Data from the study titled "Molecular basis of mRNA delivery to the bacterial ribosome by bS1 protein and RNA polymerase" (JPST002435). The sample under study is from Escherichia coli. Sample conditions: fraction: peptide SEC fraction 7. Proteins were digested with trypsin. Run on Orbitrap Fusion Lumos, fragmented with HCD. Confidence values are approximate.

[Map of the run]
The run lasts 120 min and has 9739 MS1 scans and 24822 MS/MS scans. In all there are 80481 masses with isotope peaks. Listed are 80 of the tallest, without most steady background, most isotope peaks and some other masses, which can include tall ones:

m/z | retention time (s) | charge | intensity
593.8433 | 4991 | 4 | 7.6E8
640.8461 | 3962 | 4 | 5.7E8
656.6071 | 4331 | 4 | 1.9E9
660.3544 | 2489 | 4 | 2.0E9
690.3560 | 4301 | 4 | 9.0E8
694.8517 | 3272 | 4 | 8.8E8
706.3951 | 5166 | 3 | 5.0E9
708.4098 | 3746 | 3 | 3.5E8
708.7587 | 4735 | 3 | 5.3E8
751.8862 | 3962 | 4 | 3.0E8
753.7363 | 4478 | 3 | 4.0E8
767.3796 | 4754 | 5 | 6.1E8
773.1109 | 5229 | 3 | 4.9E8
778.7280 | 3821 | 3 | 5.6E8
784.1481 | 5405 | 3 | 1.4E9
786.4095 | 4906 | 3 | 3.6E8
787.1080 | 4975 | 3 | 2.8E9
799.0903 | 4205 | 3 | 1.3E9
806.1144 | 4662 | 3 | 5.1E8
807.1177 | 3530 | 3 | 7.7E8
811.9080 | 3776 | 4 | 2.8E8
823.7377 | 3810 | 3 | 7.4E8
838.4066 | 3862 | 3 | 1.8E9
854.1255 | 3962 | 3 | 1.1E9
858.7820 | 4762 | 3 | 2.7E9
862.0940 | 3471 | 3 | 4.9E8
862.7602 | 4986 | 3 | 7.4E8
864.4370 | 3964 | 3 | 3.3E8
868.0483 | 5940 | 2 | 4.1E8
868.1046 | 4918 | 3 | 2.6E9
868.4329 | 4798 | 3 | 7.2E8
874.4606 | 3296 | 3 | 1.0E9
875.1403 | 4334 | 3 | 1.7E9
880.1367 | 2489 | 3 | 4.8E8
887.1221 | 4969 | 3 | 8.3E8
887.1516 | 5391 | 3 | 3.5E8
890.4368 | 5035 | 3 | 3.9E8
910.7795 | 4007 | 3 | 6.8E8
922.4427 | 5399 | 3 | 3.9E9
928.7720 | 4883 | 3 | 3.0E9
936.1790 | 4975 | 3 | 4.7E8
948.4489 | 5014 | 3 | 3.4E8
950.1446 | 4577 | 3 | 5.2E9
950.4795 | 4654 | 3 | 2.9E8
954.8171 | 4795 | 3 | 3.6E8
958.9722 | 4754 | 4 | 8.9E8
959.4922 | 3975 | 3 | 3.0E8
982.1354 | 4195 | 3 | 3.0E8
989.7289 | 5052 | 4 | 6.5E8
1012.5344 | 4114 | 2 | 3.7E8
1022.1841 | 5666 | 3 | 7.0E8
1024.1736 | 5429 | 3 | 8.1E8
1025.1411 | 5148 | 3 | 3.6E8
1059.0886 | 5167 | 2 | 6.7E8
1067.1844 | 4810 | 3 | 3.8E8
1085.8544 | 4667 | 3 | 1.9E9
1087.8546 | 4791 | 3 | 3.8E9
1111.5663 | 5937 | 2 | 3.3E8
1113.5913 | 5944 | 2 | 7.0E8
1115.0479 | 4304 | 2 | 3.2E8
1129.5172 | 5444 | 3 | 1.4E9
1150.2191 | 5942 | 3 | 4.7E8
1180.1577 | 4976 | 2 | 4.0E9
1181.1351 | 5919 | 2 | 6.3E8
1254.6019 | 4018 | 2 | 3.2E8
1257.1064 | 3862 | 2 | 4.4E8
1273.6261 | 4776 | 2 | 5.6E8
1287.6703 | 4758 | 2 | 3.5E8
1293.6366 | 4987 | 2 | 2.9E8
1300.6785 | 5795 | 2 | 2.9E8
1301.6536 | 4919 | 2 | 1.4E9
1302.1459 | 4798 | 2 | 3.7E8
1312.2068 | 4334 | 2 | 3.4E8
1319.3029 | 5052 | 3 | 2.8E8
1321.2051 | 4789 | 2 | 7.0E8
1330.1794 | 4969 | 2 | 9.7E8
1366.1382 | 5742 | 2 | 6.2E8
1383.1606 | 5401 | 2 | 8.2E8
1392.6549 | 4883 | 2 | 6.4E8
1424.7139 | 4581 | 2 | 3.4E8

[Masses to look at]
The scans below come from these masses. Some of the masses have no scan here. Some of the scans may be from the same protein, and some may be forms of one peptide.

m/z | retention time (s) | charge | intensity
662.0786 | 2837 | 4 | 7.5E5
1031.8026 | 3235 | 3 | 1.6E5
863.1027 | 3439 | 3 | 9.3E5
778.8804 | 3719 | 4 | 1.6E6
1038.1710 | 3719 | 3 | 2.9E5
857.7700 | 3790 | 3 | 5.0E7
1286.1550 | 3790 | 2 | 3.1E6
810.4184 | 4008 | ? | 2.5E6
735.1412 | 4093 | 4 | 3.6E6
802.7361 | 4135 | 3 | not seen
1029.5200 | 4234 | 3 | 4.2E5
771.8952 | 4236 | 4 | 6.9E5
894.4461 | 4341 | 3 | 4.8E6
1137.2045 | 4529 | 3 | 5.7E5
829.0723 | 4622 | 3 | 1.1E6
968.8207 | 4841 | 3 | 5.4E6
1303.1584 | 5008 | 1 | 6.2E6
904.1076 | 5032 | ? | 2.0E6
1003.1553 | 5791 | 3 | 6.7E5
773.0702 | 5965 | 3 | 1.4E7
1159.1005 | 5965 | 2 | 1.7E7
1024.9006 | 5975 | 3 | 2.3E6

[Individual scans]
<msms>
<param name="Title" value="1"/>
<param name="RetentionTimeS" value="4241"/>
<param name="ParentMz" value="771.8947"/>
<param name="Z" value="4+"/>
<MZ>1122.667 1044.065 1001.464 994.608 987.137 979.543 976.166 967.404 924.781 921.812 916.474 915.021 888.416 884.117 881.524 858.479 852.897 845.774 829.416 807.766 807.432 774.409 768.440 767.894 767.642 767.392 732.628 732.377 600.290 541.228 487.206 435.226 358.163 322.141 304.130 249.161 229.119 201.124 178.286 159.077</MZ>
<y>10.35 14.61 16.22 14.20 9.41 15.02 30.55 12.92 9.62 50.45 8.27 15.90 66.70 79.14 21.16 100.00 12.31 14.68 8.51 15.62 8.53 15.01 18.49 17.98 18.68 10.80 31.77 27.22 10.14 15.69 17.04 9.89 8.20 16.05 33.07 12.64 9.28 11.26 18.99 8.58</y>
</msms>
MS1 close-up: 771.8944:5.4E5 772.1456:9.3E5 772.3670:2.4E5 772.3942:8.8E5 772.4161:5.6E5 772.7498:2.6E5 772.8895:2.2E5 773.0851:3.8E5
Rank 1: ASYLDDVDTVRPDNMQAAQLLTEHLIR
P(correct): 0.90
What each peak is: 159.077 -> b2, 201.124 -> int. TV, 229.119 -> int. LD, 304.130 -> b3-H2O, 322.141 -> b3, 435.226 -> b4, 732.377 -> y25++++, 732.628 -> y25++++ iso1, 767.392 -> precursor-H2O++++, 767.642 -> precursor-NH3++++, 767.894 -> precursor-NH3++++ iso1, 768.440 -> y6, 774.409 -> y20+++, 807.432 -> y21+++, 807.766 -> y21+++ iso1, 845.774 -> y22+++, 881.524 -> y7, 884.117 -> y23+++, 916.474 -> y16-H2O++, 921.812 -> y24+++, 976.166 -> y25+++, 994.608 -> y8, 1044.065 -> y18-H2O++, 1122.667 -> y9

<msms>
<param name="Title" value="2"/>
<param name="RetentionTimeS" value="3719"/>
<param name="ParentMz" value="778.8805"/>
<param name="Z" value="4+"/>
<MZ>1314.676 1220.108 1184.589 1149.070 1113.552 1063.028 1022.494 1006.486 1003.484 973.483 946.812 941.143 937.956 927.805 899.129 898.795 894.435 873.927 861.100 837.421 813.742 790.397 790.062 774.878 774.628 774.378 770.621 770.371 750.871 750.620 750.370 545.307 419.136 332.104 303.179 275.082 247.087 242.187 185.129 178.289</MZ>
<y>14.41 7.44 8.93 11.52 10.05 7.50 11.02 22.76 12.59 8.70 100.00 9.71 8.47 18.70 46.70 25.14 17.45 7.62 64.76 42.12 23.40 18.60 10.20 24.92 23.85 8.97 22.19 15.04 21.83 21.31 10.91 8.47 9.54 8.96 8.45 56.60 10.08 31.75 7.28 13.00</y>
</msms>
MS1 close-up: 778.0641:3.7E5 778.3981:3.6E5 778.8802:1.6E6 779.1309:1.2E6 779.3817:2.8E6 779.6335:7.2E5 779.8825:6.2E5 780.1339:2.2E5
Rank 1: NC(cam)GSLAAAAATLHQTQSALSHQFSDLEQR
P(correct): 0.99
What each peak is: 185.129 -> int. LA, 247.087 -> a2, 275.082 -> b2, 303.179 -> y2, 332.104 -> b3, 419.136 -> b4, 545.307 -> y4, 750.370 -> y13-H2O++, 774.378 -> precursor-H2O++++, 774.628 -> precursor-NH3++++, 774.878 -> precursor-NH3++++ iso1, 790.062 -> y21+++, 790.397 -> y21+++ iso1, 813.742 -> y22+++, 837.421 -> y23+++, 861.100 -> y24+++, 873.927 -> y15++, 894.435 -> y7, 898.795 -> y25+++, 899.129 -> y25+++ iso1, 927.805 -> y26+++, 937.956 -> y16++, 946.812 -> y27+++, 1006.486 -> y17++, 1022.494 -> y8, 1063.028 -> y18++, 1113.552 -> y19++, 1149.070 -> y20++, 1184.589 -> y21++, 1220.108 -> y22++

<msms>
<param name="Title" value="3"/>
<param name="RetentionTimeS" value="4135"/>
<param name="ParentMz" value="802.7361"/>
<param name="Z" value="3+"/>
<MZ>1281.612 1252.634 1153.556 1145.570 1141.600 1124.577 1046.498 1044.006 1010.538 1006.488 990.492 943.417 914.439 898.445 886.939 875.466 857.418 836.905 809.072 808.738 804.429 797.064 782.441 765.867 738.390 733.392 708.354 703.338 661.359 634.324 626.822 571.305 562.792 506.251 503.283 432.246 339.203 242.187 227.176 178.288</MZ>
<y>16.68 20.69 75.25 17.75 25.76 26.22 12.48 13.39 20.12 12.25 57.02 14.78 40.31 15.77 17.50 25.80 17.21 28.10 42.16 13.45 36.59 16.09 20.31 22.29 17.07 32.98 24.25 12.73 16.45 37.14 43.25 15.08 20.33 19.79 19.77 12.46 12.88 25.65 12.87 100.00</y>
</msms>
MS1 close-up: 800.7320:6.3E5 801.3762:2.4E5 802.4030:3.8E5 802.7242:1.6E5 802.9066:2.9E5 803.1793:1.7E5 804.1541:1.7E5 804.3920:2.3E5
Rank 1: not identified
A peptide near this m/z would explain some peaks: RPDLM(ox)IDGPLQYDAAVMADVAK, charge 3, m/z 802.40; its peaks: 432.246 -> y4, 503.283 -> y5, 634.324 -> y6, 733.392 -> y7, 804.429 -> y8, 857.418 -> b7, 875.466 -> y9, 914.439 -> b8, 990.492 -> y10, 1124.577 -> b10, 1153.556 -> y11, 1252.634 -> b11, 1281.612 -> y12

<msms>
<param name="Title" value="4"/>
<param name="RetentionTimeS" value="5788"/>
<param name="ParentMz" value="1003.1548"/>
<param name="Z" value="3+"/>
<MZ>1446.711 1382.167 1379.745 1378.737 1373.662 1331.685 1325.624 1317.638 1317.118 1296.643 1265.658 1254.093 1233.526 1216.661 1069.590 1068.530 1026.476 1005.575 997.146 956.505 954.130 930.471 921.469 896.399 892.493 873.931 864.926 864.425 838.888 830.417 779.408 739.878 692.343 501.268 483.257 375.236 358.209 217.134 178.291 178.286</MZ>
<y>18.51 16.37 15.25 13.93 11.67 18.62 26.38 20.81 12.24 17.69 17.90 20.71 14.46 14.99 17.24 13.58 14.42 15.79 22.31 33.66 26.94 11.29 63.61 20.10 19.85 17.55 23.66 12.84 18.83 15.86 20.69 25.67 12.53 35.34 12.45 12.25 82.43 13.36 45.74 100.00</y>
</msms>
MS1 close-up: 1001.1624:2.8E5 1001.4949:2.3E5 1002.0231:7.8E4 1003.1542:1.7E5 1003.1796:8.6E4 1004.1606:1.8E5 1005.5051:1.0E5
Rank 1: FPEGTSEEQIDKTVDDFINEVIE(me)PNK
P(correct): 0.40
What each peak is: 217.134 -> a2, 358.209 -> y3, 483.257 -> y4-H2O, 501.268 -> y4, 838.888 -> b15++, 896.399 -> b16++, 954.130 -> y25+++, 956.505 -> y8, 997.146 -> precursor-H2O+++, 1026.476 -> b18++, 1069.590 -> y9, 1216.661 -> y10, 1233.526 -> b11, 1254.093 -> b22++, 1317.118 -> b23-NH3++, 1317.638 -> y23++, 1325.624 -> b23++, 1331.685 -> y11, 1373.662 -> y24-NH3++, 1382.167 -> y24++, 1446.711 -> y12

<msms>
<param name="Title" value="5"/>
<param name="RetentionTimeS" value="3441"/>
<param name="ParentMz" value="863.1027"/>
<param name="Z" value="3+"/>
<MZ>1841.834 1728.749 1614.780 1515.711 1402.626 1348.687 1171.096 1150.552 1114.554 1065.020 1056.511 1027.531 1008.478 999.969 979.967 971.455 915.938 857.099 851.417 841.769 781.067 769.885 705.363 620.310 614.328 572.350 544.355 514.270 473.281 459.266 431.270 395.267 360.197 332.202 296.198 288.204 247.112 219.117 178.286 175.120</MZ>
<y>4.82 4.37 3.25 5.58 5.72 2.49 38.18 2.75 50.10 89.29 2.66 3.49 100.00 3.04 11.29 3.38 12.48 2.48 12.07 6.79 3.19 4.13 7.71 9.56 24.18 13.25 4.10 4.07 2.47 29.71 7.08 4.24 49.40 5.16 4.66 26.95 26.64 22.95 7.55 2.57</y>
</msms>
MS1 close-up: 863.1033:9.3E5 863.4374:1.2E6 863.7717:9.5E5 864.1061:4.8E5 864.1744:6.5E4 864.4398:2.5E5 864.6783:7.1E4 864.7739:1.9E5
Rank 1: M(ox)VLVLGQEYEGLPDAARDPNDLR
P(correct): 0.99
What each peak is: 175.120 -> y1, 219.117 -> a2, 247.112 -> b2, 288.204 -> y2, 296.198 -> b3-CH4SO, 332.202 -> a3, 360.197 -> b3, 395.267 -> b4-CH4SO, 431.270 -> a4, 459.266 -> b4, 514.270 -> y9++, 544.355 -> a5, 572.350 -> b5, 614.328 -> y5, 620.310 -> y11++, 705.363 -> y13++, 769.885 -> y14++, 781.067 -> y21+++, 841.769 -> precursor-CH4SO+++, 851.417 -> y15++, 857.099 -> precursor-H2O+++, 915.938 -> y16++, 971.455 -> y17-NH3++, 979.967 -> y17++, 999.969 -> y18-NH3++, 1008.478 -> y18++, 1027.531 -> y9, 1056.511 -> y19-NH3++, 1065.020 -> y19++, 1114.554 -> y20++, 1150.552 -> b21++, 1171.096 -> y21++, 1348.687 -> b12, 1614.780 -> b15-NH3

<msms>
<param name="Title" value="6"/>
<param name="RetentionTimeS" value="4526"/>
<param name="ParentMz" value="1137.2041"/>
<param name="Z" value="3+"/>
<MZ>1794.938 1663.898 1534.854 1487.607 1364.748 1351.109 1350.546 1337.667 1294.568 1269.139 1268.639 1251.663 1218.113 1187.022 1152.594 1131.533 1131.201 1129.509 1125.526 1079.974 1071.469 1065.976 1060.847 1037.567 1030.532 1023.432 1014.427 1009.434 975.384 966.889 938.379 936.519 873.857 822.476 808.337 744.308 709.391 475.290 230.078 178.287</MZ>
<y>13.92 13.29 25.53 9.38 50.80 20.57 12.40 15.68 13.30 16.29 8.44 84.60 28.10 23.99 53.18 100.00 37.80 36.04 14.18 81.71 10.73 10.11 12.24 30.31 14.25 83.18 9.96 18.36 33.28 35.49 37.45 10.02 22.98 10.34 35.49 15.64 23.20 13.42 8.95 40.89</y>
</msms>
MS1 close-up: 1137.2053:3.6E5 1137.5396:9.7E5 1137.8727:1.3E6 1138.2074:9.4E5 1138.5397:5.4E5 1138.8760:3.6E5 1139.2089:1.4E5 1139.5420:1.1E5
Rank 1: NDYDQTHTPMFHQMEGLIVDTNISFTNLK
P(correct): 0.99
What each peak is: 230.078 -> b2, 475.290 -> y4, 709.391 -> y6, 744.308 -> b12++, 808.337 -> b13++, 822.476 -> y7, 873.857 -> b14++, 936.519 -> y8, 938.379 -> b15++, 966.889 -> b16++, 975.384 -> b8, 1014.427 -> b17-H2O++, 1023.432 -> b17++, 1030.532 -> y18++, 1037.567 -> y9, 1060.847 -> y27+++, 1071.469 -> b18-NH3++, 1079.974 -> b18++, 1129.509 -> b19++, 1131.201 -> precursor-H2O+++, 1131.533 -> precursor-NH3+++, 1152.594 -> y10, 1187.022 -> b20++, 1218.113 -> y21++, 1251.663 -> y11, 1268.639 -> y22++, 1269.139 -> y22++ iso1, 1294.568 -> b22++, 1350.546 -> b11, 1351.109 -> b23++, 1364.748 -> y12, 1487.607 -> b12, 1534.854 -> y14, 1663.898 -> y15, 1794.938 -> y16

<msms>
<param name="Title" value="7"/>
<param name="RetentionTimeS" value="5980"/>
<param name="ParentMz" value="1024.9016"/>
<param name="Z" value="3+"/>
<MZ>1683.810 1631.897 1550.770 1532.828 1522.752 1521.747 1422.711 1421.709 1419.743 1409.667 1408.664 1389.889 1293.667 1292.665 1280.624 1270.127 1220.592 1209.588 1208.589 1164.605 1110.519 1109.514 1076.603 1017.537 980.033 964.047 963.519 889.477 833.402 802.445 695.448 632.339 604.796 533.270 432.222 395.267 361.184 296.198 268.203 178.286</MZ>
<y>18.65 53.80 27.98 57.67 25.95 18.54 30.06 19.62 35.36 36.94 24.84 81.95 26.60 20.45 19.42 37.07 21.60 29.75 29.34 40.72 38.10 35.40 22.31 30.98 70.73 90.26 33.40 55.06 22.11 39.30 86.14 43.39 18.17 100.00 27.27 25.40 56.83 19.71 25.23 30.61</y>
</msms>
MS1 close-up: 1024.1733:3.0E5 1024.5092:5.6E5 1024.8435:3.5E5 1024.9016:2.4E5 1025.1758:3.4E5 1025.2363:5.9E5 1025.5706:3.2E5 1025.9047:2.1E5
Rank 1: IFSGSYAENAAFNPTLPPLQGALILLNLK
P(correct): 0.60
What each peak is: 695.448 -> y13++, 1389.889 -> y13, 1683.810 -> b16
Apparently also in the isolation window: HEIISEAEAEVAEIQEQFQSGLVTAGER, charge 3, m/z 1024.17; its peaks: 361.184 -> y3, 432.222 -> y4, 533.270 -> y5, 632.339 -> y6, 802.445 -> y8, 889.477 -> y9, 1017.537 -> y10, 1109.514 -> b10, 1164.605 -> y11, 1292.665 -> y12, 1408.664 -> b13, 1421.709 -> y13, 1521.747 -> b14

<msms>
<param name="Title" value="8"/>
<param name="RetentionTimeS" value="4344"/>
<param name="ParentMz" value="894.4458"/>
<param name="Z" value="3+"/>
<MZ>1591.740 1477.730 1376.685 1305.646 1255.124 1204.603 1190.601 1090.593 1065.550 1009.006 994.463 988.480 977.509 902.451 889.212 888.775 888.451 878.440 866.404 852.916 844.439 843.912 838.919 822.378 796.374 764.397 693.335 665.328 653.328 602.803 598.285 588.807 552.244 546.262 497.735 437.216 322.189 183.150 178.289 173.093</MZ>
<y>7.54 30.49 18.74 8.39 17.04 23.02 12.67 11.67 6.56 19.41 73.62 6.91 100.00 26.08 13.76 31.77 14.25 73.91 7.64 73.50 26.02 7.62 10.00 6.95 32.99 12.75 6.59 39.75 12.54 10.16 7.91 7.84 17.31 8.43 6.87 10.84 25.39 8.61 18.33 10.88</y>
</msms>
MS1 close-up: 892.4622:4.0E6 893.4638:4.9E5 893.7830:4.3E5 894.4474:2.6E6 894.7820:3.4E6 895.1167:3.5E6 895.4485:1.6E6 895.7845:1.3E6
Rank 1: TAEGGAE(me)HVQPITGDNIVNVLDDFR
P(correct): 0.75
Alternative assignments: TAE(me)GGAEHVQPITGDNIVNVLDDFR (prob. 0.05)
The site of the modification is ambiguous.
What each peak is, assuming the first: 173.093 -> b2, 322.189 -> y2, 437.216 -> y3, 497.735 -> b10++, 546.262 -> b11++, 552.244 -> y4, 598.285 -> int. PITGDN, 602.803 -> b12++, 653.328 -> b13++, 665.328 -> y5, 764.397 -> y6, 796.374 -> b16++, 843.912 -> b17-H2O++, 844.439 -> y15++, 852.916 -> b17++, 866.404 -> b9, 878.440 -> y7, 888.451 -> precursor-H2O+++, 888.775 -> precursor-NH3+++, 902.451 -> b18++, 977.509 -> y8, 994.463 -> b10, 1009.006 -> b20++, 1065.550 -> b21++, 1090.593 -> y9, 1190.601 -> y22++, 1204.603 -> b12, 1255.124 -> y23++, 1305.646 -> b13, 1376.685 -> y12, 1477.730 -> y13, 1591.740 -> b16

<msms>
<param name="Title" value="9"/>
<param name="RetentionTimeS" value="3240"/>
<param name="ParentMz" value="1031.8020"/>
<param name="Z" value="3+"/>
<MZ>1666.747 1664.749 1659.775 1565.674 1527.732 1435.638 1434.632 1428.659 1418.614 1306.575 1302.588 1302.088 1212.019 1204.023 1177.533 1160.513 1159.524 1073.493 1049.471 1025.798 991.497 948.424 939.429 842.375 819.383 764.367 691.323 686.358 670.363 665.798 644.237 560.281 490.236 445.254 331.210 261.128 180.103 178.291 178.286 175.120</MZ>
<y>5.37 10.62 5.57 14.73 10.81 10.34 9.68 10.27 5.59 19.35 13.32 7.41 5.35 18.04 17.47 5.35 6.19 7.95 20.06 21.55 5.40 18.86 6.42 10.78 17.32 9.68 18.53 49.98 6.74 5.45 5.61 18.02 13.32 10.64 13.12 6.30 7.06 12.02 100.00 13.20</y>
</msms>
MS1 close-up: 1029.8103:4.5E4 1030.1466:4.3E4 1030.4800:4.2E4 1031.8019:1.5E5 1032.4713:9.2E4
Rank 1: IM(ox)TGAPVPEGC(cam)EAVVMQEQTEQMDNGVR as its M+1 isotope
P(correct): 0.99
What each peak is: 175.120 -> y1, 261.128 -> b2, 331.210 -> y3, 445.254 -> y4, 490.236 -> b5, 560.281 -> y5, 644.237 -> int. PEGC(cam)EA, 686.358 -> b7, 691.323 -> y6, 819.383 -> y7, 948.424 -> y8, 1025.798 -> precursor-NH3+++, 1049.471 -> y9, 1159.524 -> y10-H2O, 1160.513 -> y10-NH3, 1177.533 -> y10, 1204.023 -> y21++, 1302.088 -> y23++, 1302.588 -> y23++ iso1, 1306.575 -> y11, 1428.659 -> b14, 1434.632 -> y12, 1435.638 -> y12 iso1, 1527.732 -> b15, 1565.674 -> y13, 1664.749 -> y14

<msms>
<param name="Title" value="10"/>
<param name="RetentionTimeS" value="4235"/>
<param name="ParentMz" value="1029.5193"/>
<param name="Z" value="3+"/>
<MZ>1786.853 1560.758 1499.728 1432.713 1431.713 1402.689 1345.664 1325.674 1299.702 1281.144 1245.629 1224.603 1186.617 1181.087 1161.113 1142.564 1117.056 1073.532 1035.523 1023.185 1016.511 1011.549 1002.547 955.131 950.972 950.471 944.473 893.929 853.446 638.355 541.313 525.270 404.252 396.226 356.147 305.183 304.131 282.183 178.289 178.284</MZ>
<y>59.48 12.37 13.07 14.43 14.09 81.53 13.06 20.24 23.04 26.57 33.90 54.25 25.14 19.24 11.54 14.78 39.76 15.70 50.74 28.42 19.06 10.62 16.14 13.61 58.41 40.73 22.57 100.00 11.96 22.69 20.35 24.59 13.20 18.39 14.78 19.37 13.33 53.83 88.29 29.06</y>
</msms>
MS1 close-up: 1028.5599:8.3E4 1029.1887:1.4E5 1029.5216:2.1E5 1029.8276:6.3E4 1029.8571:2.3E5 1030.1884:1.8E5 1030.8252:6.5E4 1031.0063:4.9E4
Rank 1: ASYLDDVDTVRPDNMQAAQLLTEHLIR as its M+2 isotope
P(correct): 0.55
What each peak is: 304.131 -> b3-H2O, 1023.185 -> precursor-NH3+++, 1161.113 -> y20++, 1325.674 -> y23++

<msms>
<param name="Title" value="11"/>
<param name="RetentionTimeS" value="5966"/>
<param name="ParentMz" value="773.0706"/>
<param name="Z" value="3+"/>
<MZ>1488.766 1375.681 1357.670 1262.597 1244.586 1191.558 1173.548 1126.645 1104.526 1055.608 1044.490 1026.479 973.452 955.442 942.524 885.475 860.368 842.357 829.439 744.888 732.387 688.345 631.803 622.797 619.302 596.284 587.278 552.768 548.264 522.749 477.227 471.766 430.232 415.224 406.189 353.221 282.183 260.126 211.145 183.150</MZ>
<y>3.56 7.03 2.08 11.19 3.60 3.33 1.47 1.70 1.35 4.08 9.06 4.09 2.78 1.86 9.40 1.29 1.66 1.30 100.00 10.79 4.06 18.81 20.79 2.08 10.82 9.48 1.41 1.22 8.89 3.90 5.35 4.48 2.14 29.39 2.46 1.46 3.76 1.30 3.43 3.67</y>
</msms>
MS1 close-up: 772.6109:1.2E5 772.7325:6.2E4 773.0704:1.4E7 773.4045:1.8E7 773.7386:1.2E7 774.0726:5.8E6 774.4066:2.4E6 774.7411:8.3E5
Rank 1: SATGLDEDALAFALLPLAAAC(cam)AR
P(correct): 0.99
What each peak is: 183.150 -> int. LP-CO, 211.145 -> int. LP, 260.126 -> b3, 282.183 -> int. PLA, 353.221 -> int. PLAA, 406.189 -> y3, 415.224 -> y8++, 430.232 -> b5, 471.766 -> y9++, 477.227 -> y4, 548.264 -> y5, 619.302 -> y6, 732.387 -> y7, 829.439 -> y8, 842.357 -> b9-H2O, 860.368 -> b9, 942.524 -> y9, 955.442 -> b10-H2O, 973.452 -> b10, 1026.479 -> b11-H2O, 1044.490 -> b11, 1055.608 -> y10, 1126.645 -> y11, 1173.548 -> b12-H2O, 1191.558 -> b12, 1244.586 -> b13-H2O, 1262.597 -> b13, 1357.670 -> b14-H2O, 1375.681 -> b14, 1488.766 -> b15

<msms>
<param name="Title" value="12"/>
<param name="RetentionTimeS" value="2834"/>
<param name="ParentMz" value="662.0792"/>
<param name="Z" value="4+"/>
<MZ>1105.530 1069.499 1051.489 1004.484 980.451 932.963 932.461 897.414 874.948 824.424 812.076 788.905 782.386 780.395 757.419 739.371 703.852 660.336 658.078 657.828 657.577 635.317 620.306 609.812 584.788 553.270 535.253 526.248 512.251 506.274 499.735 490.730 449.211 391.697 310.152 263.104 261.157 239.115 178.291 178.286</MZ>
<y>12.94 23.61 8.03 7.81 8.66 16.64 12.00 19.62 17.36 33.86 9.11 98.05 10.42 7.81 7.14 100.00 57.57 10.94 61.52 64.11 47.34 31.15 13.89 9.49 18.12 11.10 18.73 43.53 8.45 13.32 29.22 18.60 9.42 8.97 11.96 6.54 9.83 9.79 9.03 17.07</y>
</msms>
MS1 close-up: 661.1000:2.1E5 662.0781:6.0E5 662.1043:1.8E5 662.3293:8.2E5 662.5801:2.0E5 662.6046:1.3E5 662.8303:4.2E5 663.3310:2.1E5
Rank 1: none found

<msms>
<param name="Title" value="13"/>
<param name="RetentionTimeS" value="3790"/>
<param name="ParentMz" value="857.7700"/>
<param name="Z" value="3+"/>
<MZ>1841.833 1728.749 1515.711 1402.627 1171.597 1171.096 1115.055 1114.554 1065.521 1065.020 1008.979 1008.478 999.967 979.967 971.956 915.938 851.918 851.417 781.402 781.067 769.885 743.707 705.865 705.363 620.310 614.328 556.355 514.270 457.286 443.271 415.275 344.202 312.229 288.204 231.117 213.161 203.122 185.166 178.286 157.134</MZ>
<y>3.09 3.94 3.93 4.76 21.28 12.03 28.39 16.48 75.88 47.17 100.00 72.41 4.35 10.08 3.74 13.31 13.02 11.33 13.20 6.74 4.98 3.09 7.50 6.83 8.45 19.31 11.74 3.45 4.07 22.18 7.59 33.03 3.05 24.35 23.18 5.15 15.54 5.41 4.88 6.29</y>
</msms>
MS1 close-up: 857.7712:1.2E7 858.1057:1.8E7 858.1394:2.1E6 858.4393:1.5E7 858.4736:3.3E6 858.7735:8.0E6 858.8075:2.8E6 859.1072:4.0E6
Against scan 5, the neutral mass is about 16.00 Da lighter. Recurring here: that scan's y15++, y16++, y17++, y18++, y19++, y20++, y21++ and y21+++. Shifted by that mass: scan 5's b2 to 231.117, b3 to 344.202, b4 to 443.271, b5 to 556.355.
Rank 1: MVLVLGQEYEGLPDAARDPNDLR
P(correct): 0.99
What each peak is: 185.166 -> int. VL-CO, 203.122 -> a2, 213.161 -> int. VL, 231.117 -> b2, 288.204 -> y2, 312.229 -> int. VLV, 344.202 -> b3, 415.275 -> a4, 443.271 -> b4, 514.270 -> y9++, 556.355 -> b5, 614.328 -> y5, 620.310 -> y11++, 705.363 -> y13++, 705.865 -> y13++ iso1, 769.885 -> y14++, 781.067 -> y21+++, 781.402 -> y21+++ iso1, 851.417 -> y15++, 851.918 -> y15++ iso1, 915.938 -> y16++, 979.967 -> y17++, 999.967 -> y18-NH3++, 1008.478 -> y18++, 1008.979 -> y18++ iso1, 1065.020 -> y19++, 1065.521 -> y19++ iso1, 1114.554 -> y20++, 1115.055 -> y20++ iso1, 1171.096 -> y21++, 1171.597 -> y21++ iso1

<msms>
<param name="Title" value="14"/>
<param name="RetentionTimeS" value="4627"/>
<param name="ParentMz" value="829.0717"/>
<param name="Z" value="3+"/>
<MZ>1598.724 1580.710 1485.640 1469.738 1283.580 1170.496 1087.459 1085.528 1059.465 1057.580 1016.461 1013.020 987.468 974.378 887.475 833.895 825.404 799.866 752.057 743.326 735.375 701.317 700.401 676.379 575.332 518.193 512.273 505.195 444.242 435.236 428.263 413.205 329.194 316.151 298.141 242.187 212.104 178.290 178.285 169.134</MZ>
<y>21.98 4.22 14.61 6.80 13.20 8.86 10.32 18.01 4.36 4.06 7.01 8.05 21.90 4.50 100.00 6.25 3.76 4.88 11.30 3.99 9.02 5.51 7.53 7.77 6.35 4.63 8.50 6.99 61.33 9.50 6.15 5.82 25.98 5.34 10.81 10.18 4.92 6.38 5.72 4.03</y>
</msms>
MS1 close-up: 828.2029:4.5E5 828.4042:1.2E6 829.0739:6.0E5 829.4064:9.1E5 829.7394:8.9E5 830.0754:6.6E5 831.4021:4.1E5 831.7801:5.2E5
Rank 1: DSIPVPDYEPEADGIPNTFVPGR
P(correct): 0.99
What each peak is: 212.104 -> int. PN, 298.141 -> b3-H2O, 316.151 -> b3, 329.194 -> y3, 413.205 -> b4, 428.263 -> y4, 435.236 -> y8-H2O++, 444.242 -> y8++, 505.195 -> int. PDYE, 512.273 -> b5, 575.332 -> y5, 676.379 -> y6, 701.317 -> int. PVPDYE, 735.375 -> y14++, 887.475 -> y8, 987.468 -> y18++, 1016.461 -> b9, 1057.580 -> y10, 1085.528 -> y20++, 1469.738 -> y14, 1485.640 -> b14, 1580.710 -> b15-H2O, 1598.724 -> b15

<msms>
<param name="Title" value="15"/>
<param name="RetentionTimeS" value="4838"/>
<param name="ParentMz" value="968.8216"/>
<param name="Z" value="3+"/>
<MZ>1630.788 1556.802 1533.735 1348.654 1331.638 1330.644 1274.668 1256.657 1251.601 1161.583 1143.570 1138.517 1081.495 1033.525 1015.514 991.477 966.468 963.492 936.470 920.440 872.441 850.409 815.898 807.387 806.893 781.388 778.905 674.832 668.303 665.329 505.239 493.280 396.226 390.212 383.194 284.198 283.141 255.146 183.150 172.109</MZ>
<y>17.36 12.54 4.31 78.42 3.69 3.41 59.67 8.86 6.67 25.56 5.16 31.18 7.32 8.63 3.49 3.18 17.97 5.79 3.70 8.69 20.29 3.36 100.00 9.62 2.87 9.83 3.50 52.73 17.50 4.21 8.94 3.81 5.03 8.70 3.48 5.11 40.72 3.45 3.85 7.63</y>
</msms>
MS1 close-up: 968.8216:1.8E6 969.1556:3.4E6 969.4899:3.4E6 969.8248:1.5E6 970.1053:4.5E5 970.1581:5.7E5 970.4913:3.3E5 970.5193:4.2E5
Rank 1: VALFSTGDELQLPGQPLGDGQIYDTNR
P(correct): 0.99
What each peak is: 283.141 -> int. PGQ, 284.198 -> b3, 383.194 -> int. PLGD, 390.212 -> y3, 396.226 -> int. QLPG, 493.280 -> int. PGQPL, 505.239 -> y4, 668.303 -> y5, 674.832 -> y12++, 781.388 -> y6, 806.893 -> y15-H2O++, 807.387 -> y15-NH3++, 815.898 -> y15++, 872.441 -> y16++, 920.440 -> b9, 936.470 -> y17++, 966.468 -> y8, 1015.514 -> b10-H2O, 1033.525 -> b10, 1081.495 -> y9, 1138.517 -> y10, 1161.583 -> b11, 1251.601 -> y11, 1256.657 -> b12-H2O, 1274.668 -> b12, 1330.644 -> y12-H2O, 1331.638 -> y12-NH3, 1348.654 -> y12, 1533.735 -> y14, 1556.802 -> b15, 1630.788 -> y15

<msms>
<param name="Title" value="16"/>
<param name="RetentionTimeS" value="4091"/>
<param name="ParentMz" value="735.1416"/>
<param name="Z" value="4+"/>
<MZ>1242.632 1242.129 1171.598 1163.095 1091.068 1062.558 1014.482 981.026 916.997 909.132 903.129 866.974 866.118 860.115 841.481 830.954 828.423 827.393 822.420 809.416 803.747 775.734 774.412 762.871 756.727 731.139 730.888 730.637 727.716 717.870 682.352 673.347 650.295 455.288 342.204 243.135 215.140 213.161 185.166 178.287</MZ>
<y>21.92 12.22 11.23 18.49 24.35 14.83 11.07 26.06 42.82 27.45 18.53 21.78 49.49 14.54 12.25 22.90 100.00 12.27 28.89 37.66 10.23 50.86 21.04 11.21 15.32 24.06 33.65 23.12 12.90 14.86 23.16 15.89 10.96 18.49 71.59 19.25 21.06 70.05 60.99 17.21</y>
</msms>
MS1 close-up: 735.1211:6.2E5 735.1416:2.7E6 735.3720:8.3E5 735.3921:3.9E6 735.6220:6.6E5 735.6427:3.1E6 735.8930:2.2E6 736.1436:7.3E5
Rank 1: VLEIGTGSGYQTAILAHLVQHVC(cam)SVER
P(correct): 0.99
What each peak is: 185.166 -> a2, 213.161 -> b2, 215.140 -> int. LE-CO, 243.135 -> int. LE, 342.204 -> b3, 455.288 -> b4, 650.295 -> y5, 673.347 -> y11-H2O++, 682.352 -> y11++, 717.870 -> y12++, 727.716 -> y19+++, 730.637 -> precursor-H2O++++, 730.888 -> precursor-NH3++++, 731.139 -> precursor-NH3++++ iso1, 756.727 -> y20+++, 774.412 -> y13++, 775.734 -> y21+++, 809.416 -> y22+++, 828.423 -> y23+++, 830.954 -> y14++, 866.118 -> y24+++, 909.132 -> y25+++, 916.997 -> y16++, 981.026 -> y17++, 1014.482 -> y8, 1062.558 -> y18++, 1091.068 -> y19++, 1163.095 -> y21++, 1242.129 -> y23++, 1242.632 -> y23++ iso1

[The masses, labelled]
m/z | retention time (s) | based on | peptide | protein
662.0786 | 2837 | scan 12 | unlabelled | -
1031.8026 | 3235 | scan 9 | IM(ox)TGAPVPEGC(cam)EAVVMQEQTEQMDNGVR as its M+1 isotope | moeA
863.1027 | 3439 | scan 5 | M(ox)VLVLGQEYEGLPDAARDPNDLR | yfiF
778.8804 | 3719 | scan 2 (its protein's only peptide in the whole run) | NC(cam)GSLAAAAATLHQTQSALSHQFSDLEQR | metR (rests on one peptide)
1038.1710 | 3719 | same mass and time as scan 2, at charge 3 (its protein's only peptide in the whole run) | NC(cam)GSLAAAAATLHQTQSALSHQFSDLEQR | metR (rests on one peptide)
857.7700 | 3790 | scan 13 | MVLVLGQEYEGLPDAARDPNDLR | yfiF
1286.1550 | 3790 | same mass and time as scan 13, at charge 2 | MVLVLGQEYEGLPDAARDPNDLR | yfiF
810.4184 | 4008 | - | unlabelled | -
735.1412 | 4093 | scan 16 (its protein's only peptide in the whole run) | VLEIGTGSGYQTAILAHLVQHVC(cam)SVER | pcm (rests on one peptide)
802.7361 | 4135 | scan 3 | unlabelled | -
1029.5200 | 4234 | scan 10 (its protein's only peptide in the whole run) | ASYLDDVDTVRPDNMQAAQLLTEHLIR as its M+2 isotope (uncertain) | malI, if the peptide is right (rests on one peptide)
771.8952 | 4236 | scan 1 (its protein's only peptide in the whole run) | ASYLDDVDTVRPDNMQAAQLLTEHLIR | malI (rests on one peptide)
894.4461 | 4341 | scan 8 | TAEGGAE(me)HVQPITGDNIVNVLDDFR (uncertain) | yfiF, if the peptide is right
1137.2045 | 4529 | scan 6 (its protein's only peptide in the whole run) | NDYDQTHTPMFHQMEGLIVDTNISFTNLK | pheS (rests on one peptide)
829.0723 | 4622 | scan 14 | DSIPVPDYEPEADGIPNTFVPGR | queC
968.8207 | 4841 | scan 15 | VALFSTGDELQLPGQPLGDGQIYDTNR | moeA
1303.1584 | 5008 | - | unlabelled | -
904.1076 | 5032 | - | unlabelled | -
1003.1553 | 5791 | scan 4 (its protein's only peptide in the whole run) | FPEGTSEEQIDKTVDDFINEVIE(me)PNK (only a guess) | yggL, if the peptide is right (rests on one peptide)
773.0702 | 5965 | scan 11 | SATGLDEDALAFALLPLAAAC(cam)AR | cdd
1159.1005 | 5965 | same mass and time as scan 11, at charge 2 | SATGLDEDALAFALLPLAAAC(cam)AR | cdd
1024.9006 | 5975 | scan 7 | IFSGSYAENAAFNPTLPPLQGALILLNLK (uncertain) | cdd, if the peptide is right

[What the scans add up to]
- Scans 9 and 15: 2 peptides of Molybdopterin molybdenumtransferase (moeA, P12281). These scans cover residues 98-125 and 180-206 of its 411 residues.